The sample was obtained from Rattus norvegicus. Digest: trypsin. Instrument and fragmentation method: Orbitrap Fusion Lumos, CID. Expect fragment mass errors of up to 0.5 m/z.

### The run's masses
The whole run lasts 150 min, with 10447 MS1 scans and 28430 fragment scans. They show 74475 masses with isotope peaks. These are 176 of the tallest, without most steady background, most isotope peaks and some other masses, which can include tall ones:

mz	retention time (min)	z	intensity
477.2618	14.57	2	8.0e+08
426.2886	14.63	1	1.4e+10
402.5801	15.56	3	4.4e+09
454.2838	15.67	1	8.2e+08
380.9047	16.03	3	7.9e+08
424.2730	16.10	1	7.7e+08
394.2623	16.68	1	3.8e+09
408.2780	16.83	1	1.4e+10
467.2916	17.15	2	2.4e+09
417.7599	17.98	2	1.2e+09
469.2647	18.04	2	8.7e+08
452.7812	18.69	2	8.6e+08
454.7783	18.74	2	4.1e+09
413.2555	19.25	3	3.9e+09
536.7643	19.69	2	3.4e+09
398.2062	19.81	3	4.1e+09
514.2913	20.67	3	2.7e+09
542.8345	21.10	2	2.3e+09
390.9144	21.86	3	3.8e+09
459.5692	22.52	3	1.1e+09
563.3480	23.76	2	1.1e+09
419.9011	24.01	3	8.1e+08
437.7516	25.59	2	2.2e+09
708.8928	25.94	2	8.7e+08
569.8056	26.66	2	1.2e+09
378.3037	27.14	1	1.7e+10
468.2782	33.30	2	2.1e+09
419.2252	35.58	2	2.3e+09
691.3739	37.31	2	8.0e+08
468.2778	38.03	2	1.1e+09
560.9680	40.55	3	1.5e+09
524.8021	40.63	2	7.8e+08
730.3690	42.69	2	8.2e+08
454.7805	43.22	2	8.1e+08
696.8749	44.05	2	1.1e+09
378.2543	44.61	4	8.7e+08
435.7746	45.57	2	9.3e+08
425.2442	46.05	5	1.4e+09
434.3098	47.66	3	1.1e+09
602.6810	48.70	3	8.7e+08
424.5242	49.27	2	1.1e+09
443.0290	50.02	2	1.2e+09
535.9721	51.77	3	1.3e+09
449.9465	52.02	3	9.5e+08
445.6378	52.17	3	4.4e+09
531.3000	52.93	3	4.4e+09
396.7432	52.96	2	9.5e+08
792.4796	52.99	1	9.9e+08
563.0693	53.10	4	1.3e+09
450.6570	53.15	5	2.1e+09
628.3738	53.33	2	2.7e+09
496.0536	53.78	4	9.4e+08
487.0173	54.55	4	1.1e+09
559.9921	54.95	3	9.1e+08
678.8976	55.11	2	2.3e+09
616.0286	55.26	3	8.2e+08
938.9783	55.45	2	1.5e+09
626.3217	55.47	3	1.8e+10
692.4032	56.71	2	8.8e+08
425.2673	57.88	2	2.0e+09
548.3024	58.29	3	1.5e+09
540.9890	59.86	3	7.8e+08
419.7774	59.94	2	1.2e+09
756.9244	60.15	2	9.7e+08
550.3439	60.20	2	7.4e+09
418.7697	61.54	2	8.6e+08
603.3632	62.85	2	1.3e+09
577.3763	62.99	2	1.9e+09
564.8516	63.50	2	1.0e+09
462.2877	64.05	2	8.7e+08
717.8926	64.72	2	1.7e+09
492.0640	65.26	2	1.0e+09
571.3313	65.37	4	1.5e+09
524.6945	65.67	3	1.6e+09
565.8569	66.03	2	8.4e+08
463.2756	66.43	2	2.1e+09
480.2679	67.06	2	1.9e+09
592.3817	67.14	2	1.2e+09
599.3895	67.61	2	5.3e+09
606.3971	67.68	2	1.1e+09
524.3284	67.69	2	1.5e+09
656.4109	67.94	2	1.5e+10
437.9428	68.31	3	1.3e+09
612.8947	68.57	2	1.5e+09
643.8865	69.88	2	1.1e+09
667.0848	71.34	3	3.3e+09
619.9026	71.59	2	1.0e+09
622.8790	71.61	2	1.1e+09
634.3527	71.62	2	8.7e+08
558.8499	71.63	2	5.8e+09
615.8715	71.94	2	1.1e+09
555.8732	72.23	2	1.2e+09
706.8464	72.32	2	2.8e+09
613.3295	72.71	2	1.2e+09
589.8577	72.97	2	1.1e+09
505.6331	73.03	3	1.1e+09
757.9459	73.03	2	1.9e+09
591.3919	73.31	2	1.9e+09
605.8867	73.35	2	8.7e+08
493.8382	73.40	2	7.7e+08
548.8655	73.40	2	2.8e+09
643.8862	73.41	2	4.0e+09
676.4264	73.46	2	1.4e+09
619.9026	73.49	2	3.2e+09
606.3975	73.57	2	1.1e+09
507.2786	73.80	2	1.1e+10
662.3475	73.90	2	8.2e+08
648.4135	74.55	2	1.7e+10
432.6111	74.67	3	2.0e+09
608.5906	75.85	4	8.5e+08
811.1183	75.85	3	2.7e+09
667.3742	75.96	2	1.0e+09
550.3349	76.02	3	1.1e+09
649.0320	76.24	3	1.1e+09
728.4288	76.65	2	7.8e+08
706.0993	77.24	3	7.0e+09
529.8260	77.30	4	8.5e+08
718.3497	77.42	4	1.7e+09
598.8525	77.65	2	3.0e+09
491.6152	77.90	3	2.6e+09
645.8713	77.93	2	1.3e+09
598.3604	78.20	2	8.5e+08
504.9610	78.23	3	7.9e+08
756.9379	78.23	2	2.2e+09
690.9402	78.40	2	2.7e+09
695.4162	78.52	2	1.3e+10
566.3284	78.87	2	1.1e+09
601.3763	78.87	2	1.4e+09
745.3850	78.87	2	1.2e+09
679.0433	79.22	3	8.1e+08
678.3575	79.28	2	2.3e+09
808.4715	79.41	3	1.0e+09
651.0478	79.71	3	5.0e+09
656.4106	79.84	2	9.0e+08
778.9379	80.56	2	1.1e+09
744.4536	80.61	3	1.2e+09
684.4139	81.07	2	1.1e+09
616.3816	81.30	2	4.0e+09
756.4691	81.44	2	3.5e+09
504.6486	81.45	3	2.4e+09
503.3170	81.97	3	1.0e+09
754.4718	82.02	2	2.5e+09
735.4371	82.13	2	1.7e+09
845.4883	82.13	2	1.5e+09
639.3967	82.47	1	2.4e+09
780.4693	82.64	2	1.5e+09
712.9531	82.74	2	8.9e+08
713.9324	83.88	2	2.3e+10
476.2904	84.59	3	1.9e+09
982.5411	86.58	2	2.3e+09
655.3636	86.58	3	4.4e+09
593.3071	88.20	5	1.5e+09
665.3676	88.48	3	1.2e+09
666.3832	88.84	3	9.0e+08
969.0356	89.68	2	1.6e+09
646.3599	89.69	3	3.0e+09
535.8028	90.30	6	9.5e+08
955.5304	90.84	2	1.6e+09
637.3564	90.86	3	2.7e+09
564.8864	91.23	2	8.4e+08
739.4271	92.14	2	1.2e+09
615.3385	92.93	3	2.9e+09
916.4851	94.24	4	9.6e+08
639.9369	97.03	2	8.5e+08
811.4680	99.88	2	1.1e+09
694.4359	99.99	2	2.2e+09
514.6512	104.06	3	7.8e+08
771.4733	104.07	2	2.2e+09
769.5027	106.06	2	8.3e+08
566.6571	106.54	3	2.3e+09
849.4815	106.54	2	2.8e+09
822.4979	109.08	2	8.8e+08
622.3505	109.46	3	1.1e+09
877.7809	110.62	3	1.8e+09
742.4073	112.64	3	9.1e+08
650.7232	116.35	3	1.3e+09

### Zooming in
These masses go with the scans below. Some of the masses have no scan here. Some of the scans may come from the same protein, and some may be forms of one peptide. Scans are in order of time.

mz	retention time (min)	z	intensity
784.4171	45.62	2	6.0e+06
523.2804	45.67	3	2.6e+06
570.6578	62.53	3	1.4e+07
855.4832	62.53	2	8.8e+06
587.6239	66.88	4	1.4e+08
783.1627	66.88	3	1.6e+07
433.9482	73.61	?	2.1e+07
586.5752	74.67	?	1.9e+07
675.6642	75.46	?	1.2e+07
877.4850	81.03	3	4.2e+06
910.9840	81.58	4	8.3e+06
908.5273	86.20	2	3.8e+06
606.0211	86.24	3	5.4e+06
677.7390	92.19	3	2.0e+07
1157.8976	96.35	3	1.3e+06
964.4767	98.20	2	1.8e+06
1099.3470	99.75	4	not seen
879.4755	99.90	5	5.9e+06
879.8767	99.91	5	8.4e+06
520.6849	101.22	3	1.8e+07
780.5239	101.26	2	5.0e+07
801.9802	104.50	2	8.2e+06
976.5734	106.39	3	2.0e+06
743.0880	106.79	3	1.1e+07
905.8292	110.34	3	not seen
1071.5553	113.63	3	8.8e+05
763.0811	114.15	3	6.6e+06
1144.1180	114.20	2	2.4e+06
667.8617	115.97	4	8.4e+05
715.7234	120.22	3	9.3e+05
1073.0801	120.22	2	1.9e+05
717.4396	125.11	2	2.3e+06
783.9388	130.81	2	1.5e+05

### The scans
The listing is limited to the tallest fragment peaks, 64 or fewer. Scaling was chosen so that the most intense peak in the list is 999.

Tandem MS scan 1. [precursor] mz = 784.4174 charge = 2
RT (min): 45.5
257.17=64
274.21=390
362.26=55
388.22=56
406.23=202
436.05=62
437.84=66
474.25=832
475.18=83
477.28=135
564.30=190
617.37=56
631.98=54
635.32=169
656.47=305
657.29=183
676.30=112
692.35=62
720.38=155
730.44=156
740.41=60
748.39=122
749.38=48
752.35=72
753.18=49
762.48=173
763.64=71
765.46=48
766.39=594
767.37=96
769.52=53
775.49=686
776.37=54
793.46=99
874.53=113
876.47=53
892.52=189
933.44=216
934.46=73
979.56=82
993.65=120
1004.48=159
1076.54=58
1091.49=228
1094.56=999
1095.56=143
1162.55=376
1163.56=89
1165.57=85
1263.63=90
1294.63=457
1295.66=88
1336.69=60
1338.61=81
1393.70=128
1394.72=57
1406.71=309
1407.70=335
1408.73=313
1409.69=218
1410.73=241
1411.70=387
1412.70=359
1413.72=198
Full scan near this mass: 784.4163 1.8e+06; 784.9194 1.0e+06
Best hit: (+304.21)-TASAGTVSDAEVR
Match confidence: almost certain, 99%
Fragment assignments: 257.17 = y2-17, 274.21 = y2, 388.22 = y7^2, 406.23 = b1, 474.25 = y4, 475.18 = y4+i, 477.28 = b2, 564.30 = b3, 617.37 = b4-18, 635.32 = b4, 676.30 = y6, 692.35 = b5, 765.46 = a6, 793.46 = b6, 874.53 = b7-18, 876.47 = y8, 892.52 = b7, 933.44 = y9, 934.46 = y9+i, 979.56 = b8, 1004.48 = y10, 1076.54 = b9-18, 1091.49 = y11, 1094.56 = b9, 1095.56 = b9+i, 1162.55 = y12, 1163.56 = y12+i, 1165.57 = b10, 1294.63 = b11, 1295.66 = b11+i, 1393.70 = b12, 1394.72 = b12+i

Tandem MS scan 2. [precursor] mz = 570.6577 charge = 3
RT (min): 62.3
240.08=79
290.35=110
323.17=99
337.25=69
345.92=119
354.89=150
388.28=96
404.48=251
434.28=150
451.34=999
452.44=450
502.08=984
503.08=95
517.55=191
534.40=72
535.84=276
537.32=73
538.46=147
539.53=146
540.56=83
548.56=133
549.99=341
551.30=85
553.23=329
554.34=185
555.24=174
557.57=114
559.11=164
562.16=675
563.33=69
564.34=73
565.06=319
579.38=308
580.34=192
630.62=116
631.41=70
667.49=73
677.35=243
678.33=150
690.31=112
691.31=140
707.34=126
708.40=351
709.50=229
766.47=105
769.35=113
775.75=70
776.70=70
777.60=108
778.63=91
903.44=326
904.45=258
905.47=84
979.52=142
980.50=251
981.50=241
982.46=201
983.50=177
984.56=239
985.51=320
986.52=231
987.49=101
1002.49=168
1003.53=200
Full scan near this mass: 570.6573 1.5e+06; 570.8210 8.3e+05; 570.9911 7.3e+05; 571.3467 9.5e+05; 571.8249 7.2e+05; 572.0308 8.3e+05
Best hit: (+304.21)-VASDPEVEQK(+304.21)
Match confidence: almost certain, 99%
Fragment assignments: 290.35 = y2^2, 354.89 = y3^2, 434.28 = y1-17, 451.34 = y1, 502.08 = b7^2, 517.55 = y6^2, 534.40 = a3, 579.38 = y2, 630.62 = b9^2, 677.35 = b4, 708.40 = y3, 903.44 = b6, 984.56 = b7-18, 1002.49 = b7

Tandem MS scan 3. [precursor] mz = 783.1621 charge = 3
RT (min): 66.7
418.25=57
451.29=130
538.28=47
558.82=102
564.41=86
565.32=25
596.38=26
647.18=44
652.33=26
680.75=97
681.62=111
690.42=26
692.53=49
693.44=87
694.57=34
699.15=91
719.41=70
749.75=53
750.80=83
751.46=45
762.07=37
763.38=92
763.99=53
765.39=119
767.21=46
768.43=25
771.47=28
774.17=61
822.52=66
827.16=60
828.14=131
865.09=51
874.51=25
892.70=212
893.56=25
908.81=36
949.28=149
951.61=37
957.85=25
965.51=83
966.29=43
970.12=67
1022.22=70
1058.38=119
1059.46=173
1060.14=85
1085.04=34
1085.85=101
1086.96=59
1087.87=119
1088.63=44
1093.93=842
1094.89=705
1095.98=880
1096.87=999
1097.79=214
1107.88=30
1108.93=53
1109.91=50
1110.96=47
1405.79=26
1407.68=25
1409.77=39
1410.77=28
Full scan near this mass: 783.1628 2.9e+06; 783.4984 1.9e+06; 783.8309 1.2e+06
Best hit: (+304.21)-LNK(+304.21)K(+304.21)EEELK(+304.21)
Match confidence: highly likely, 90%
Fragment assignments: 418.25 = b1, 451.29 = y1, 564.41 = y2, 565.32 = y2+i, 692.53 = y6^2, 693.44 = y3, 694.57 = y3+i, 699.15 = b4^2, 763.38 = b5^2, 822.52 = y4, 828.14 = b6^2, 892.70 = b7^2, 908.81 = y7^2, 949.28 = b8^2, 951.61 = y5, 965.51 = y8^2

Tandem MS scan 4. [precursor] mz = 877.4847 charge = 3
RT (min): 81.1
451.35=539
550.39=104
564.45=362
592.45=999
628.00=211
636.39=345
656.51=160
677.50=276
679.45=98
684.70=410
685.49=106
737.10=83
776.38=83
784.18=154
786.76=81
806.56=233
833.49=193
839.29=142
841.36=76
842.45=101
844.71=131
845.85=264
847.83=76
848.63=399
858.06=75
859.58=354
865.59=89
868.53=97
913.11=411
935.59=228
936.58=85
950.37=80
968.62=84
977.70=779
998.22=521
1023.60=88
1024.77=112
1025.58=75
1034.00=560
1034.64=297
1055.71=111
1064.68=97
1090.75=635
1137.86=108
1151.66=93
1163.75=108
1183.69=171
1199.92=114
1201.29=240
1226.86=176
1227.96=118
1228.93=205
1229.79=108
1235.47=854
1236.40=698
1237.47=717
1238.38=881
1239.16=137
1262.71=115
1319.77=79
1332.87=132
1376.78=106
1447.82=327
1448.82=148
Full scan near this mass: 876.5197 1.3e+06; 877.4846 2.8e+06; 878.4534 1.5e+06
Best hit: (+304.21)-SEDK(+304.21)DAGGPTEEELLK(+304.21)
Match confidence: almost certain, 99%
Fragment assignments: 451.35 = y1, 564.45 = y2, 592.45 = b5^2, 628.00 = b6^2, 636.39 = b3, 656.51 = b7^2, 677.50 = y3, 684.70 = b8^2, 784.18 = b10^2, 806.56 = y4, 848.63 = b11^2, 913.11 = b12^2, 935.59 = y5, 936.58 = y5+i, 968.62 = b13-18^2, 977.70 = b13^2, 998.22 = y13^2, 1034.00 = b14^2, 1055.71 = y14^2, 1064.68 = y6, 1090.75 = b15^2, 1183.69 = b5, 1262.71 = y8, 1319.77 = y9, 1376.78 = y10, 1447.82 = y11, 1448.82 = y11+i

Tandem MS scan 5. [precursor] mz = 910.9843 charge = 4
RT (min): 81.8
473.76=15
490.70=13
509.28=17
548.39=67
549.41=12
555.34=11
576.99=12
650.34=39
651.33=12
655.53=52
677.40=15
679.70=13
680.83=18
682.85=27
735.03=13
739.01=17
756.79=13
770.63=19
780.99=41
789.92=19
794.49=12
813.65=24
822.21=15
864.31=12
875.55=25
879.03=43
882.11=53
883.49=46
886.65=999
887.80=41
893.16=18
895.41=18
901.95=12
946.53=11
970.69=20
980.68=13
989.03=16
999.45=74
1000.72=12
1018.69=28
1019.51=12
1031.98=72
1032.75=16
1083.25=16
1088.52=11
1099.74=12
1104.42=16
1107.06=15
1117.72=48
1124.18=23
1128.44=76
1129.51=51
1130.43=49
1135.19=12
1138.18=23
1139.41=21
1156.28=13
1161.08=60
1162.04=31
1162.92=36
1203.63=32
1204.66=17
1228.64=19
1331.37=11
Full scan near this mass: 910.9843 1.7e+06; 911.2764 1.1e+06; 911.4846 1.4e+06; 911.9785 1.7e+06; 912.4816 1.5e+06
Best hit: unknown

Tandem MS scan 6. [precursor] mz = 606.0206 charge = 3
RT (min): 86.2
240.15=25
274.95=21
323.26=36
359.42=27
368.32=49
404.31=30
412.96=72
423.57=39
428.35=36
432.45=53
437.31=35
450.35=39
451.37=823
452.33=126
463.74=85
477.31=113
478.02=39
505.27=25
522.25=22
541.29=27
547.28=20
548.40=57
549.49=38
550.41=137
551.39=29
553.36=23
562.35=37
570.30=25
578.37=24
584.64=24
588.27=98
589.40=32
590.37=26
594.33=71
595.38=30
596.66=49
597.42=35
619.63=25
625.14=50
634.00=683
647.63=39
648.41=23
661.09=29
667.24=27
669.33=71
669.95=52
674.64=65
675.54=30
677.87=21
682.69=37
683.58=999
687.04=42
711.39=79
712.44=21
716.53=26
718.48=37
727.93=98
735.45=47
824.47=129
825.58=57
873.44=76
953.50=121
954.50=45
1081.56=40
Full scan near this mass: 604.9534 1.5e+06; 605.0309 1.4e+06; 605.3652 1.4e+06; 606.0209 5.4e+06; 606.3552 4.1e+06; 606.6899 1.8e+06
Best hit: (+304.21)-VGSYLEQQGVK(+304.21)
Match confidence: almost certain, 99%
Fragment assignments: 404.31 = b1, 432.45 = y5^2, 451.37 = y1, 452.33 = y1+i, 477.31 = b6^2, 541.29 = b7^2, 548.40 = b3, 550.41 = y2, 551.39 = y2+i, 553.36 = y7^2, 634.00 = b9^2, 683.58 = b10^2, 711.39 = b4, 712.44 = b4+i, 718.48 = y4-17, 735.45 = y4, 824.47 = b5, 825.58 = b5+i, 953.50 = b6, 954.50 = b6+i, 1081.56 = b7

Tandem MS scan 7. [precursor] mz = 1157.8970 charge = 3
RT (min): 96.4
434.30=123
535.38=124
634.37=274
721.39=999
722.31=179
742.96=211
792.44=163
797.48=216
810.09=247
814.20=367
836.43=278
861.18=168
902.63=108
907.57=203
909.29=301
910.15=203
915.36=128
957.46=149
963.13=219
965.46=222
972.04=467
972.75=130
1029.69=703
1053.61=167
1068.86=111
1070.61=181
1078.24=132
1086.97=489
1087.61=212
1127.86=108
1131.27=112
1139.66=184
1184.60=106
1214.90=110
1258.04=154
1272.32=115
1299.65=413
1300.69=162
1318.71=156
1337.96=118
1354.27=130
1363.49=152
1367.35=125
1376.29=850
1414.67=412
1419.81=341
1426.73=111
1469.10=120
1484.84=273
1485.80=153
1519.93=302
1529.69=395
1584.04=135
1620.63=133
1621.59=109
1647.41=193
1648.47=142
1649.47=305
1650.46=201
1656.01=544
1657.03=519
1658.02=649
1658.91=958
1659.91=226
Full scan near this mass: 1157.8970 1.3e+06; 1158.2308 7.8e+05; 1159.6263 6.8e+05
Best hit: (+304.21)-ETVYC(+57.02)LNDDDETEVSK(+304.21)EDTIQGFR
Match confidence: almost certain, 99%
Fragment assignments: 434.30 = b1, 535.38 = b2, 634.37 = b3, 721.39 = y6, 722.31 = y6+i, 742.96 = y10^2, 792.44 = y11^2, 797.48 = b4, 836.43 = y7, 907.57 = y13^2, 957.46 = b5, 963.13 = y14-18^2, 965.46 = y8, 972.04 = y14^2, 1029.69 = y15^2, 1070.61 = b6, 1078.24 = y16-18^2, 1086.97 = y16^2, 1184.60 = b7, 1258.04 = y19^2, 1299.65 = b8, 1300.69 = b8+i, 1318.71 = b17^2, 1367.35 = b18-18^2, 1376.29 = b18^2, 1414.67 = b9, 1419.81 = y21^2, 1426.73 = b19^2, 1469.10 = y22^2, 1484.84 = y10, 1485.80 = y10+i, 1519.93 = y23^2, 1529.69 = b10, 1584.04 = y11, 1649.47 = b23^2

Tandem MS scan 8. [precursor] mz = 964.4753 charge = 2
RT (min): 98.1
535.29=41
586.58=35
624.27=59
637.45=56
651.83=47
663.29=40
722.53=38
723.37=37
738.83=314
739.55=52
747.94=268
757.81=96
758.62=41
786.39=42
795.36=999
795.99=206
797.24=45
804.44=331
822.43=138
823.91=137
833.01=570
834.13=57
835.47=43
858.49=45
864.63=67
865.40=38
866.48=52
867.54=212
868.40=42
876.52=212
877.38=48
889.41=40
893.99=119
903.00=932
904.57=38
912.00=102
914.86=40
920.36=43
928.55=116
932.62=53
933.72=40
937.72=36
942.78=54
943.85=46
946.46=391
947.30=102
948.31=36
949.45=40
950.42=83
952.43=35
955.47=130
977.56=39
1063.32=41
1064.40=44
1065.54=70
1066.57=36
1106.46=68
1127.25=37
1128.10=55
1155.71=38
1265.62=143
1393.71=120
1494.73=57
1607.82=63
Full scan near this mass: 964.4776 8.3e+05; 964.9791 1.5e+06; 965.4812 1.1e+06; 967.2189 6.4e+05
Best hit: (+304.21)-DSTDVQDSLQTLGSAS
Match confidence: highly likely, 90%
Fragment assignments: 535.29 = y6, 663.29 = y7, 723.37 = b4, 804.44 = b5-18, 822.43 = b5, 932.62 = b6-18, 933.72 = b6-18+i, 950.42 = b6, 955.47 = prec-18^2, 1065.54 = b7, 1066.57 = b7+i, 1106.46 = y11, 1265.62 = b9, 1393.71 = b10, 1494.73 = b11, 1607.82 = b12

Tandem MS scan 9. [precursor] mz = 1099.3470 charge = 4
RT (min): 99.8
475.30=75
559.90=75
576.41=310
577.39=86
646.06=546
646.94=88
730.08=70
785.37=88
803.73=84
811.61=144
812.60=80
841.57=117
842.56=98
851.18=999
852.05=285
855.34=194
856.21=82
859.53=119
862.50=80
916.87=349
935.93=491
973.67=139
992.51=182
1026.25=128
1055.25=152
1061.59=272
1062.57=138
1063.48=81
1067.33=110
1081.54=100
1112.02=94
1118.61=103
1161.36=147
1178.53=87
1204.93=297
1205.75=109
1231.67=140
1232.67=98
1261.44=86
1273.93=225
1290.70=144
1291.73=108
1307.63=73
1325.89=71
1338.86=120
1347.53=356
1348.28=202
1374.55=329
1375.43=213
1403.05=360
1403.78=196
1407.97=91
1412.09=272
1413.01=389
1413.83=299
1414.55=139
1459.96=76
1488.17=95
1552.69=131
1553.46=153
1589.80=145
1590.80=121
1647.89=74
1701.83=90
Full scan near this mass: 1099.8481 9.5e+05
Best hit: (+304.21)-GITPWSDGLSTGLGPELSSTK(+304.21)PPTDGSQRPQEGK(+304.21) at M+1
Match confidence: almost certain, 98%
Fragment assignments: 475.30 = b2, 559.90 = b8^2, 576.41 = b3, 577.39 = b3+i, 646.06 = y9^2, 803.73 = y17^3, 841.57 = b5-18 or y18^3, 851.18 = y13^2, 859.53 = b5, 862.50 = y5, 916.87 = y20^3, 935.93 = y21^3, 992.51 = y23^3, 1026.25 = y24^3, 1055.25 = y25^3, 1061.59 = b7, 1062.57 = b7+i, 1067.33 = y14^2, 1118.61 = b8, 1161.36 = y16^2, 1204.93 = y17^2, 1231.67 = b9, 1232.67 = b9+i, 1261.44 = y18^2, 1290.70 = y9, 1291.73 = y9+i, 1325.89 = y19^2, 1347.53 = b21^2, 1374.55 = y20^2, 1403.05 = y21^2, 1488.17 = y23^2, 1552.69 = b25^2, 1589.80 = b13, 1590.80 = b13+i

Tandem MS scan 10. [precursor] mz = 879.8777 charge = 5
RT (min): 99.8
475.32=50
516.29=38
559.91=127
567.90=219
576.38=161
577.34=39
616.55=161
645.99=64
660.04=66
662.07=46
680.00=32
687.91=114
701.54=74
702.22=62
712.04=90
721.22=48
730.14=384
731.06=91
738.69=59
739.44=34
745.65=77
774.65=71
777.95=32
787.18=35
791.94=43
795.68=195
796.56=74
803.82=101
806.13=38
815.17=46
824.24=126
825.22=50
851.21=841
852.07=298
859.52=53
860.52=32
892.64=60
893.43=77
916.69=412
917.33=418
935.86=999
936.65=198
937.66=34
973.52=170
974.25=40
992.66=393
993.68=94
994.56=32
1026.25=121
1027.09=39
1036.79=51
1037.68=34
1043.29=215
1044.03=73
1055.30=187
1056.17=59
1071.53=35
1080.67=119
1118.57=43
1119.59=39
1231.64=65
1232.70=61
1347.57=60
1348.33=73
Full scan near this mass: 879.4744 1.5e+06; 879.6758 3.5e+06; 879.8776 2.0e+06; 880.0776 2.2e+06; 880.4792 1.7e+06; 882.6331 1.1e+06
Best hit: (+304.21)-GITPWSDGLSTGLGPELSSTK(+304.21)PPTDGSQRPQEGK(+304.21) at M+2
Match confidence: highly likely, 90%
Fragment assignments: 475.32 = b2, 559.91 = b8^2, 576.38 = b3, 577.34 = b3+i, 616.55 = b9^2, 795.68 = b13^2, 803.82 = y17^3, 851.21 = y13^2, 859.52 = b5, 860.52 = b5+i, 916.69 = y20^3, 935.86 = y21^3, 973.52 = y22^3, 992.66 = y23^3, 1026.25 = y24^3, 1055.30 = y25^3, 1080.67 = b19^2, 1118.57 = b8, 1231.64 = b9, 1232.70 = b9+i

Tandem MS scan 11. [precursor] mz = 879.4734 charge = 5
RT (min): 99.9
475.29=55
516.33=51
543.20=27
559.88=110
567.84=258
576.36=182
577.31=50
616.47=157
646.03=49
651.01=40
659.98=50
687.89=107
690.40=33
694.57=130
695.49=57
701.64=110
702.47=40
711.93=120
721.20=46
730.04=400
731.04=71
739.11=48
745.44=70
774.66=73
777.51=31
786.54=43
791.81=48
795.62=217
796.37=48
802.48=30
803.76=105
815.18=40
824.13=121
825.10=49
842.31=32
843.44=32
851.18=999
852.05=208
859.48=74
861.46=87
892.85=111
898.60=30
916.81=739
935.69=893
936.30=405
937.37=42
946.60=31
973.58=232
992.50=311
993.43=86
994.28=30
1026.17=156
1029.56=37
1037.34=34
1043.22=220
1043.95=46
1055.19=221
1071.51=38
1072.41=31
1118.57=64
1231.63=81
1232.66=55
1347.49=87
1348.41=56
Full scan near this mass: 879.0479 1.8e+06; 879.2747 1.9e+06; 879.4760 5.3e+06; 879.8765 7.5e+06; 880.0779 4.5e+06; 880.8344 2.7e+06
Best hit: (+304.21)-GITPWSDGLSTGLGPELSSTK(+304.21)PPTDGSQRPQEGK(+304.21)
Match confidence: almost certain, 99%
Fragment assignments: 475.29 = b2, 559.88 = b8^2, 576.36 = b3, 577.31 = b3+i, 616.47 = b9^2, 646.03 = y9^2, 795.62 = b13^2, 802.48 = y12^2, 803.76 = y17^3, 824.13 = b14^2, 851.18 = y13^2, 859.48 = b5, 916.81 = y20^3, 935.69 = y21^3, 946.60 = b6, 973.58 = y22^3, 992.50 = y23^3, 1026.17 = y24^3, 1055.19 = y25^3, 1118.57 = b8, 1231.63 = b9, 1232.66 = b9+i, 1347.49 = b21^2

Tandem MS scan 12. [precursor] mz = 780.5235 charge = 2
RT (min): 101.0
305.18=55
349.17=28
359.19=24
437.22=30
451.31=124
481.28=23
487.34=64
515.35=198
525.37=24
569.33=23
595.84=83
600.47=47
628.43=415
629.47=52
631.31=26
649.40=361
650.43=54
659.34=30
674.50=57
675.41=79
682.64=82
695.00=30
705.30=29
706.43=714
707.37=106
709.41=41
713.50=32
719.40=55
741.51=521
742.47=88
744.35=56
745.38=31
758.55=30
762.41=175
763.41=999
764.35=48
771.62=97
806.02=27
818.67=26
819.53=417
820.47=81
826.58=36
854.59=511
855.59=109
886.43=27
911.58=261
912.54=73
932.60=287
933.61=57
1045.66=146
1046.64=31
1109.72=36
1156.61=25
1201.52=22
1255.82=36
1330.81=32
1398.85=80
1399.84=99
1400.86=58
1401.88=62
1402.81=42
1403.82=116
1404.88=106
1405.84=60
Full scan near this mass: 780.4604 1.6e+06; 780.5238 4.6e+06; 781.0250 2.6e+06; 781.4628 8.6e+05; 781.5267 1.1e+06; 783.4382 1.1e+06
Best hit: (+304.21)-PIIILGPTK(+304.21)
Match confidence: almost certain, 99%
Fragment assignments: 451.31 = y1, 487.34 = a2, 515.35 = b2, 600.47 = a3, 628.43 = b3, 629.47 = b3+i, 631.31 = y3-18, 649.40 = y3, 650.43 = y3+i, 706.43 = y4, 707.37 = y4+i, 713.50 = a4, 741.51 = b4, 742.47 = b4+i, 771.62 = prec-18^2, 819.53 = y5, 820.47 = y5+i, 826.58 = a5, 854.59 = b5, 855.59 = b5+i, 911.58 = b6, 912.54 = b6+i, 932.60 = y6, 933.61 = y6+i, 1045.66 = y7, 1046.64 = y7+i, 1109.72 = b8

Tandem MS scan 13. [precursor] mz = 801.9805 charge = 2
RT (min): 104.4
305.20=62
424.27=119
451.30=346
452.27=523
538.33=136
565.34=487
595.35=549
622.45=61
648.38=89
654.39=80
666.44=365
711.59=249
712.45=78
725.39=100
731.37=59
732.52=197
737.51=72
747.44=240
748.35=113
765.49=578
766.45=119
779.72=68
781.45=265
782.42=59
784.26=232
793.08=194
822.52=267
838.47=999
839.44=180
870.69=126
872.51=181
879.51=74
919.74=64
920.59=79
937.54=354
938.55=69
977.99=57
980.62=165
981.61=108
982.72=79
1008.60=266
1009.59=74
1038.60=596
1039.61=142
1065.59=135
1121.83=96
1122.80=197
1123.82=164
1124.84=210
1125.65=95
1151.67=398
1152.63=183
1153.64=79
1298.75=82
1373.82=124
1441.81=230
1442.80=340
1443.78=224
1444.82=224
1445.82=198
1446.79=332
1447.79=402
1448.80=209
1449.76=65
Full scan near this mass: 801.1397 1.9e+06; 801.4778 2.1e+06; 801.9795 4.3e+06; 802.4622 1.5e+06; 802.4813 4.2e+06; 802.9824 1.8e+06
Best hit: (+304.21)-FITVGWGSK(+304.21)
Match confidence: almost certain, 99%
Fragment assignments: 424.27 = a1, 451.30 = y1, 452.27 = b1, 538.33 = y2, 565.34 = b2, 595.35 = y3, 648.38 = b3-18, 666.44 = b3, 737.51 = a4, 747.44 = b4-18, 748.35 = b4-18+i, 765.49 = b4, 766.45 = b4+i, 781.45 = y4, 782.42 = y4+i, 793.08 = prec-18^2, 822.52 = b5, 838.47 = y5, 839.44 = y5+i, 920.59 = y6-17, 937.54 = y6, 938.55 = y6+i, 980.62 = a6, 1008.60 = b6, 1009.59 = b6+i, 1038.60 = y7, 1039.61 = y7+i, 1065.59 = b7, 1151.67 = y8, 1152.63 = b8, 1153.64 = b8+i

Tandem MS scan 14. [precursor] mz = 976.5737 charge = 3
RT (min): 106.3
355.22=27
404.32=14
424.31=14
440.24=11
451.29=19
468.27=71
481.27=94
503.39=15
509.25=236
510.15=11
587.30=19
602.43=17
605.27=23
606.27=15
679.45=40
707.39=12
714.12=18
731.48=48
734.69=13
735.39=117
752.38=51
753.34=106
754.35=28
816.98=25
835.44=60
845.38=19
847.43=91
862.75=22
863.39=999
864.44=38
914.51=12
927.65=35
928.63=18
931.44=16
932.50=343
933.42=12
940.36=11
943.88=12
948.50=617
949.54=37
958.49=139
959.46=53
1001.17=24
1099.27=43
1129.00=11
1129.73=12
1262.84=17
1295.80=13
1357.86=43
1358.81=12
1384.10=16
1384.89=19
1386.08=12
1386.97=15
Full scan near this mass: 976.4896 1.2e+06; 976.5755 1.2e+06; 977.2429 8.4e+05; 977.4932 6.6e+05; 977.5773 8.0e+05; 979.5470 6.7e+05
Best hit: (+304.21)-VVVEPVGPVDFQPETFK(+304.21)K(+304.21)
Match confidence: highly likely, 90%
Fragment assignments: 679.45 = y6^2, 731.48 = b4, 816.98 = y8^2, 927.65 = b6, 928.63 = b6+i, 1001.17 = y12^2, 1099.27 = y14^2, 1357.86 = y6, 1358.81 = y6+i

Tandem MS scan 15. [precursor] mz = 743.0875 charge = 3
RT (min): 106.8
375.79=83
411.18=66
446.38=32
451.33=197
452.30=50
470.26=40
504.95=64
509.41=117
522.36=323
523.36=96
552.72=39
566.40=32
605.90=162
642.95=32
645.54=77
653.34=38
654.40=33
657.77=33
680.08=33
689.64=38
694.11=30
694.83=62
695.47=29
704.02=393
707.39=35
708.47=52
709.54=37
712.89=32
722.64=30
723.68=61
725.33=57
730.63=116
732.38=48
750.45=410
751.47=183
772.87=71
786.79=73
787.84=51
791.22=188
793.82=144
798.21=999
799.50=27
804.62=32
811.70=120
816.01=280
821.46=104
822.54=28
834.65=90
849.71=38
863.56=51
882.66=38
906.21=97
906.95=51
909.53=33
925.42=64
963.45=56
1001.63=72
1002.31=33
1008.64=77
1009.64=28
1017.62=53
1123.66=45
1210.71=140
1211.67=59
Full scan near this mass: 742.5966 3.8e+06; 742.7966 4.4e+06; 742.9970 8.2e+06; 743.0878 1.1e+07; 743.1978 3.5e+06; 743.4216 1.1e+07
Best hit: (+304.21)-LSVFSAVDSPVAPSDK(+304.21)
Match confidence: almost certain, 99%
Fragment assignments: 375.79 = y4^2, 451.33 = y1, 452.30 = y1+i, 509.41 = y7^2, 566.40 = y2, 605.90 = b9^2, 653.34 = y3, 704.02 = b11^2, 730.63 = b12-18^2 or y12-17^2, 750.45 = y4, 821.46 = y5, 909.53 = b6, 1008.64 = b7, 1009.64 = b7+i, 1017.62 = y7, 1123.66 = b8, 1210.71 = b9, 1211.67 = b9+i

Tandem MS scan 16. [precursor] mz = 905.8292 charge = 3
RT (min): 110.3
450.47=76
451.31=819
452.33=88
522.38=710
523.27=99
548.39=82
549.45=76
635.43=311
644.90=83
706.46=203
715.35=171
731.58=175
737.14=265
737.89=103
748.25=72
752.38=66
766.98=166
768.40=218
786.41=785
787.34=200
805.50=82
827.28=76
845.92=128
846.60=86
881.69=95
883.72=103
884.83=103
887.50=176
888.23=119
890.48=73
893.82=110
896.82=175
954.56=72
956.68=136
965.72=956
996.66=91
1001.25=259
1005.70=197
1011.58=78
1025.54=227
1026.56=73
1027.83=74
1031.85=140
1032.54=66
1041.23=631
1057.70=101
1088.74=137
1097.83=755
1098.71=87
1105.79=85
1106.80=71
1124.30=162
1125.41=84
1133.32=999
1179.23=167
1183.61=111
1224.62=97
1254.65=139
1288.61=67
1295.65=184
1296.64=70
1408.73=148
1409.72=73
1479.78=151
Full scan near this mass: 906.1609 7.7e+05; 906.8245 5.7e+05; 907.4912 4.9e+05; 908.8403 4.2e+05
Best hit: ETELELAPAAGTAPLSETEVALAK(+304.21)
Match confidence: almost certain, 99%
Fragment assignments: 451.31 = y1, 452.33 = y1+i, 522.38 = y2, 523.27 = y2+i, 635.43 = y3, 706.46 = y4, 715.35 = b6, 731.58 = y11^2, 766.98 = y12^2, 768.40 = b7-18, 786.41 = b7, 787.34 = b7+i, 805.50 = y5, 845.92 = y14^2, 881.69 = y15^2, 954.56 = b9, 965.72 = y17^2, 996.66 = b20-18^2, 1001.25 = y18^2, 1005.70 = b20^2, 1025.54 = b10, 1026.56 = b10+i, 1041.23 = b21^2, 1057.70 = y19^2, 1088.74 = b22-18^2, 1097.83 = b22^2, 1124.30 = b23-18^2, 1133.32 = b23^2, 1183.61 = b12, 1254.65 = b13

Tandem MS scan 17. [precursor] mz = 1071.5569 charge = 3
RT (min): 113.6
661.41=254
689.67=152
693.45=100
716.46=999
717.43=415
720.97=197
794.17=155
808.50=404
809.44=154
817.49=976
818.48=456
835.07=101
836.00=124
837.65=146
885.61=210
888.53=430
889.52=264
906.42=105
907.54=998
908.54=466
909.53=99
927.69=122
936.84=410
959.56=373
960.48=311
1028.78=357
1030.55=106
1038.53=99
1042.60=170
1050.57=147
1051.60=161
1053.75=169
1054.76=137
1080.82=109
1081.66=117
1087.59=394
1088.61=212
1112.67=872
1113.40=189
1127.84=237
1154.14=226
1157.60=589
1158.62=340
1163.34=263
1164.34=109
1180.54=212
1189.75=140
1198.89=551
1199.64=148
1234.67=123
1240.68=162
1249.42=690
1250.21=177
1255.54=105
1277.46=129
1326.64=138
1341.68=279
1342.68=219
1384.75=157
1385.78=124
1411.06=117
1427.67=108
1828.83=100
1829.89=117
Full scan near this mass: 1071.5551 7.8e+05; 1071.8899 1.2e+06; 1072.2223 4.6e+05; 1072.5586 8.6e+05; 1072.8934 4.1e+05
Best hit: (+304.21)-QEVFVYSPSPSSESPSLGAAATPIIMSR
Match confidence: highly likely, 90%
Fragment assignments: 661.41 = b3, 716.46 = y6, 717.43 = y6+i, 808.50 = b4, 809.44 = b4+i, 817.49 = y7, 818.48 = y7+i, 888.53 = y8, 907.54 = b5, 908.54 = b5+i, 927.69 = y19-18^2, 936.84 = y19^2, 959.56 = y9, 1028.78 = y21^2, 1030.55 = y10, 1042.60 = a6, 1087.59 = y11, 1088.61 = y11+i, 1127.84 = b19^2, 1157.60 = b7, 1158.62 = b7+i, 1163.34 = b20^2, 1189.75 = b21-18^2, 1198.89 = b21^2, 1249.42 = b22^2, 1326.64 = y26^2, 1341.68 = b9, 1342.68 = b9+i, 1384.75 = y14, 1385.78 = y14+i, 1411.06 = b25^2, 1828.83 = b14, 1829.89 = b14+i

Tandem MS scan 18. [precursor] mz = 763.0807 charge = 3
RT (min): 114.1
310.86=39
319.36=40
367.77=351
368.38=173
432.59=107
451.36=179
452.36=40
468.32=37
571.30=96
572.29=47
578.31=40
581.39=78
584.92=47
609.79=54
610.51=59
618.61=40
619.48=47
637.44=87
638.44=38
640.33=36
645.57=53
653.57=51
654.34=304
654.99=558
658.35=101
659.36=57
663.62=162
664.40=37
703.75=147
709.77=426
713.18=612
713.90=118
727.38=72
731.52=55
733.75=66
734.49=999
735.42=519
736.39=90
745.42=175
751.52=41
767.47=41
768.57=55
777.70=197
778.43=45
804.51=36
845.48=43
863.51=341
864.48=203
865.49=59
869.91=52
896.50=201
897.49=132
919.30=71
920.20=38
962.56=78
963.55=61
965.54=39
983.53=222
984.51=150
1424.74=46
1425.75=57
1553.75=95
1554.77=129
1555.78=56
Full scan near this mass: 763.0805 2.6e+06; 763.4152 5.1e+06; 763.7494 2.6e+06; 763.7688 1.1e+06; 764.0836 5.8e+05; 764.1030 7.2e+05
Best hit: (+304.21)-YLWESPSSAVEPWK(+304.21)
Match confidence: almost certain, 99%
Fragment assignments: 319.36 = y2^2, 367.77 = y3^2, 432.59 = y4^2, 451.36 = y1, 452.36 = y1+i, 468.32 = b1, 581.39 = b2, 637.44 = y2, 638.44 = y2+i, 654.34 = b9-18^2, 663.62 = b9^2, 703.75 = b10-18^2, 713.18 = b10^2, 734.49 = y3, 735.42 = y3+i, 767.47 = b3, 768.57 = b11-18^2, 777.70 = b11^2, 863.51 = y4, 864.48 = y4+i, 896.50 = b4, 897.49 = b4+i, 962.56 = y5, 963.55 = y5+i, 965.54 = b5-18, 983.53 = b5, 984.51 = b5+i, 1424.74 = b10, 1553.75 = b11

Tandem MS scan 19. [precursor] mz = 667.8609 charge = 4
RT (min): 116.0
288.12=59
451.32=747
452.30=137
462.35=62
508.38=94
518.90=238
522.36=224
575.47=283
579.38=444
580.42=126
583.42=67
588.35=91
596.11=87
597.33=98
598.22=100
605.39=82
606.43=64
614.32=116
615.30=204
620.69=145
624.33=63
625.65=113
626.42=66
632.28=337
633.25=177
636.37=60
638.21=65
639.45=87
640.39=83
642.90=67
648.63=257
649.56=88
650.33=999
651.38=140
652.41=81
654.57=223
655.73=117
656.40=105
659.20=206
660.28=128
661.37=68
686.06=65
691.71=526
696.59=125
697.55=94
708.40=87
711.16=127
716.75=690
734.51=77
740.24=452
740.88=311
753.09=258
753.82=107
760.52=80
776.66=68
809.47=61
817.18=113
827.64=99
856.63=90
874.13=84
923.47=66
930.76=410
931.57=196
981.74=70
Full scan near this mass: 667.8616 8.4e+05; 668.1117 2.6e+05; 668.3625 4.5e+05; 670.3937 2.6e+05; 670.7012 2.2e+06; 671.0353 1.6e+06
Best hit: (+304.21)-SAQGC(+57.02)DLLQNLQNITEGAK(+304.21)
Match confidence: almost certain, 99%
Fragment assignments: 451.32 = y1, 452.30 = y1+i, 518.90 = y7^2 or b7^2, 522.36 = y2, 579.38 = y3, 580.42 = y3+i, 639.45 = y9^2 or b9^2, 696.59 = y10^2 or b10^2, 708.40 = y4, 753.09 = b11^2, 760.52 = y11^2, 809.47 = y5, 817.18 = y12^2 or b12^2, 923.47 = b6, 930.76 = b14^2

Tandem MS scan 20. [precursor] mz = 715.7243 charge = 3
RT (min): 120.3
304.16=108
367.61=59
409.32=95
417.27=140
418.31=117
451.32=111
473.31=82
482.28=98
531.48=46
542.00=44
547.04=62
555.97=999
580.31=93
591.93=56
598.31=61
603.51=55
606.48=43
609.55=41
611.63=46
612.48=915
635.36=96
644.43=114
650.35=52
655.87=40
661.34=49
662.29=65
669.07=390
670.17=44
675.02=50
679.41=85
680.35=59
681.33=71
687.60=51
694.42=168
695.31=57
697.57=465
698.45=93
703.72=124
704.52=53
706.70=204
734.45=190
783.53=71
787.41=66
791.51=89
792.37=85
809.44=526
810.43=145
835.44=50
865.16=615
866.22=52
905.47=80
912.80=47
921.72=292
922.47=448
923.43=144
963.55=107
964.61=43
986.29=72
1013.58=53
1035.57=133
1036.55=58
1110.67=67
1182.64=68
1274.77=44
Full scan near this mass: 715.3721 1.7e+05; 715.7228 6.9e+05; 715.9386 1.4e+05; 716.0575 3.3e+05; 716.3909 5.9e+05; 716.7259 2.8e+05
Best hit: (+304.21)-TTQVTQFILDNYIER
Match confidence: almost certain, 99%
Fragment assignments: 304.16 = y2, 417.27 = y3, 482.28 = b6^2, 555.97 = b7^2, 580.31 = y4, 591.93 = y9^2, 603.51 = b8-18^2, 612.48 = b8^2, 635.36 = b3, 655.87 = y10^2, 669.07 = b9^2, 694.42 = y5, 695.31 = y5+i, 697.57 = y11-18^2, 706.70 = y11^2, 734.45 = b4, 783.53 = b11^2, 809.44 = y6, 810.43 = y6+i, 835.44 = b5, 865.16 = b12^2, 905.47 = y7-17, 921.72 = b13^2, 922.47 = y7, 923.43 = y7+i, 963.55 = b6, 964.61 = b6+i, 1035.57 = y8, 1036.55 = y8+i, 1110.67 = b7, 1182.64 = y9

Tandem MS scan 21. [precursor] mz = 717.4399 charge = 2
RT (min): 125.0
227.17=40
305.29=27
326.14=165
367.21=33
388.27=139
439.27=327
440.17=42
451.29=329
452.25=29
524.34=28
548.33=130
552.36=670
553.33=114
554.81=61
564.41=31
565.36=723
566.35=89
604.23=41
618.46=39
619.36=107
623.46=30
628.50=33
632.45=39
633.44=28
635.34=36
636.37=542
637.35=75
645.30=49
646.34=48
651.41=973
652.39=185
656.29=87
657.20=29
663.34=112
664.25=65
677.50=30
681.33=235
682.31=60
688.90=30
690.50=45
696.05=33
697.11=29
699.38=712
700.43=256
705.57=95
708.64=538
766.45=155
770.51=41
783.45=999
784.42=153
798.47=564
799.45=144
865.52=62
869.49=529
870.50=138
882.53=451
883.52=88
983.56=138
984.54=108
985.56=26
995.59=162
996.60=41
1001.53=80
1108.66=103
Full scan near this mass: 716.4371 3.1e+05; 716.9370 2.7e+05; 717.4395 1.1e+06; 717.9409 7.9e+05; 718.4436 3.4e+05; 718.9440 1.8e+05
Best hit: (+304.21)-SMIFVTK(+304.21)
Match confidence: highly likely, 90%
Fragment assignments: 451.29 = y1, 452.25 = y1+i, 552.36 = y2, 553.33 = y2+i, 618.46 = b3-18, 619.36 = b3-17, 636.37 = b3, 637.35 = b3+i, 651.41 = y3, 652.39 = y3+i, 708.64 = prec-18^2, 783.45 = b4, 784.42 = b4+i, 798.47 = y4, 799.45 = y4+i, 865.52 = b5-17, 882.53 = b5, 883.52 = b5+i, 983.56 = b6, 984.54 = b6+i

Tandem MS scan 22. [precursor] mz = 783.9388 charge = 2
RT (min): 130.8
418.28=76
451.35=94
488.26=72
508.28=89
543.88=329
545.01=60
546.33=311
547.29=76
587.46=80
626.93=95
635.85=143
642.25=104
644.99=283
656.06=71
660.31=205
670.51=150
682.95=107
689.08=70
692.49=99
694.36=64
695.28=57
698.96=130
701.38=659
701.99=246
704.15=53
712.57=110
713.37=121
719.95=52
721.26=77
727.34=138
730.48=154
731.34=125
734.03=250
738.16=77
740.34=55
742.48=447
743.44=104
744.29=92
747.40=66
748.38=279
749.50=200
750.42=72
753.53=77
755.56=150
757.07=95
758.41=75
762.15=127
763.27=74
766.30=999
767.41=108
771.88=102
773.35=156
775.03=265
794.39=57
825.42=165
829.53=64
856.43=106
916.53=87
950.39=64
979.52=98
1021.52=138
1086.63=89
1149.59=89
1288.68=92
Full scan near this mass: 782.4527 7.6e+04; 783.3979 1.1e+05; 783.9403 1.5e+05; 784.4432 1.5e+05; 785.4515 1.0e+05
Best hit: (+304.21)-LGAPVSSGLSDLF
Match confidence: almost certain, 99%
Fragment assignments: 418.28 = b1, 546.33 = b3, 547.29 = b3+i, 742.48 = b5, 743.44 = b5+i, 775.03 = prec-18^2, 825.42 = y8, 829.53 = b6, 916.53 = b7, 1021.52 = y10, 1086.63 = b9, 1149.59 = y12, 1288.68 = b11

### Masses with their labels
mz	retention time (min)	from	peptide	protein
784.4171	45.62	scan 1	(+304.21)-TASAGTVSDAEVR	Raph1
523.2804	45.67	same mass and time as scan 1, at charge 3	(+304.21)-TASAGTVSDAEVR	Raph1
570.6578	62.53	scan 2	(+304.21)-VASDPEVEQK(+304.21)	Anln
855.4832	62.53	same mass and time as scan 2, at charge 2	(+304.21)-VASDPEVEQK(+304.21)	Anln
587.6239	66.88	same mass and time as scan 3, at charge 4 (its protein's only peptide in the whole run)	(+304.21)-LNK(+304.21)K(+304.21)EEELK(+304.21)	Gja1 (rests on one peptide)
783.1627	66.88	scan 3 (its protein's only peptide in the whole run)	(+304.21)-LNK(+304.21)K(+304.21)EEELK(+304.21)	Gja1 (rests on one peptide)
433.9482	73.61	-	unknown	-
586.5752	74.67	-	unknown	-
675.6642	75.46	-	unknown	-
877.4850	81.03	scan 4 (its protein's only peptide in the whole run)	(+304.21)-SEDK(+304.21)DAGGPTEEELLK(+304.21)	Kctd3 (rests on one peptide)
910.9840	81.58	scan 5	unknown	-
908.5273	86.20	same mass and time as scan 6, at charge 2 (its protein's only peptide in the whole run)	(+304.21)-VGSYLEQQGVK(+304.21)	Txnrd3 (rests on one peptide)
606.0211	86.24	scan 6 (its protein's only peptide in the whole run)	(+304.21)-VGSYLEQQGVK(+304.21)	Txnrd3 (rests on one peptide)
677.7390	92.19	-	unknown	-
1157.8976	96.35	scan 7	(+304.21)-ETVYC(+57.02)LNDDDETEVSK(+304.21)EDTIQGFR	Xrcc5
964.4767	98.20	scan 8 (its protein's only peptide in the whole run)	(+304.21)-DSTDVQDSLQTLGSAS	Txnl4a (rests on one peptide)
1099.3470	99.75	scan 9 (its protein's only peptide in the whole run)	(+304.21)-GITPWSDGLSTGLGPELSSTK(+304.21)PPTDGSQRPQEGK(+304.21) at M+1	Rabl6 (rests on one peptide)
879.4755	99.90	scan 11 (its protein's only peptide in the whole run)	(+304.21)-GITPWSDGLSTGLGPELSSTK(+304.21)PPTDGSQRPQEGK(+304.21)	Rabl6 (rests on one peptide)
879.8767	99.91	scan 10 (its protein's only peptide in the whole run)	(+304.21)-GITPWSDGLSTGLGPELSSTK(+304.21)PPTDGSQRPQEGK(+304.21) at M+2	Rabl6 (rests on one peptide)
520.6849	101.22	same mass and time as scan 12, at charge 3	(+304.21)-PIIILGPTK(+304.21)	Dlg4
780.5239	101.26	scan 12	(+304.21)-PIIILGPTK(+304.21)	Dlg4
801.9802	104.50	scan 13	(+304.21)-FITVGWGSK(+304.21)	Elp1
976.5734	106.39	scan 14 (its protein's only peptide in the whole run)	(+304.21)-VVVEPVGPVDFQPETFK(+304.21)K(+304.21)	Mrpl37 (rests on one peptide)
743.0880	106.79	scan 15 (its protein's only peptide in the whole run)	(+304.21)-LSVFSAVDSPVAPSDK(+304.21)	Pitrm1 (rests on one peptide)
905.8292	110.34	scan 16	ETELELAPAAGTAPLSETEVALAK(+304.21)	Map4
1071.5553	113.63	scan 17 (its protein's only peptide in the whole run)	(+304.21)-QEVFVYSPSPSSESPSLGAAATPIIMSR	Rap1gap2 (rests on one peptide)
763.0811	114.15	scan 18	(+304.21)-YLWESPSSAVEPWK(+304.21)	Elp1
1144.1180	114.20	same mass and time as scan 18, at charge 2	(+304.21)-YLWESPSSAVEPWK(+304.21)	Elp1
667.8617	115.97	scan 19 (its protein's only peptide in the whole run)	(+304.21)-SAQGC(+57.02)DLLQNLQNITEGAK(+304.21)	Noct (rests on one peptide)
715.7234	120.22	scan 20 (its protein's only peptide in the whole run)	(+304.21)-TTQVTQFILDNYIER	Dhx36 (rests on one peptide)
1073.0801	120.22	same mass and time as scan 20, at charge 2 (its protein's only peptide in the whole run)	(+304.21)-TTQVTQFILDNYIER	Dhx36 (rests on one peptide)
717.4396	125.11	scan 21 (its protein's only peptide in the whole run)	(+304.21)-SMIFVTK(+304.21)	Cdadc1 (rests on one peptide)
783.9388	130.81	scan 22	(+304.21)-LGAPVSSGLSDLF	Ap1b1

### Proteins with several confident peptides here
- Scans 13 and 18: 2 peptides of Elongator complex protein 1 (Elp1, Q8VHU4). These scans cover residues 158-166 and 580-593 of its 1331 residues.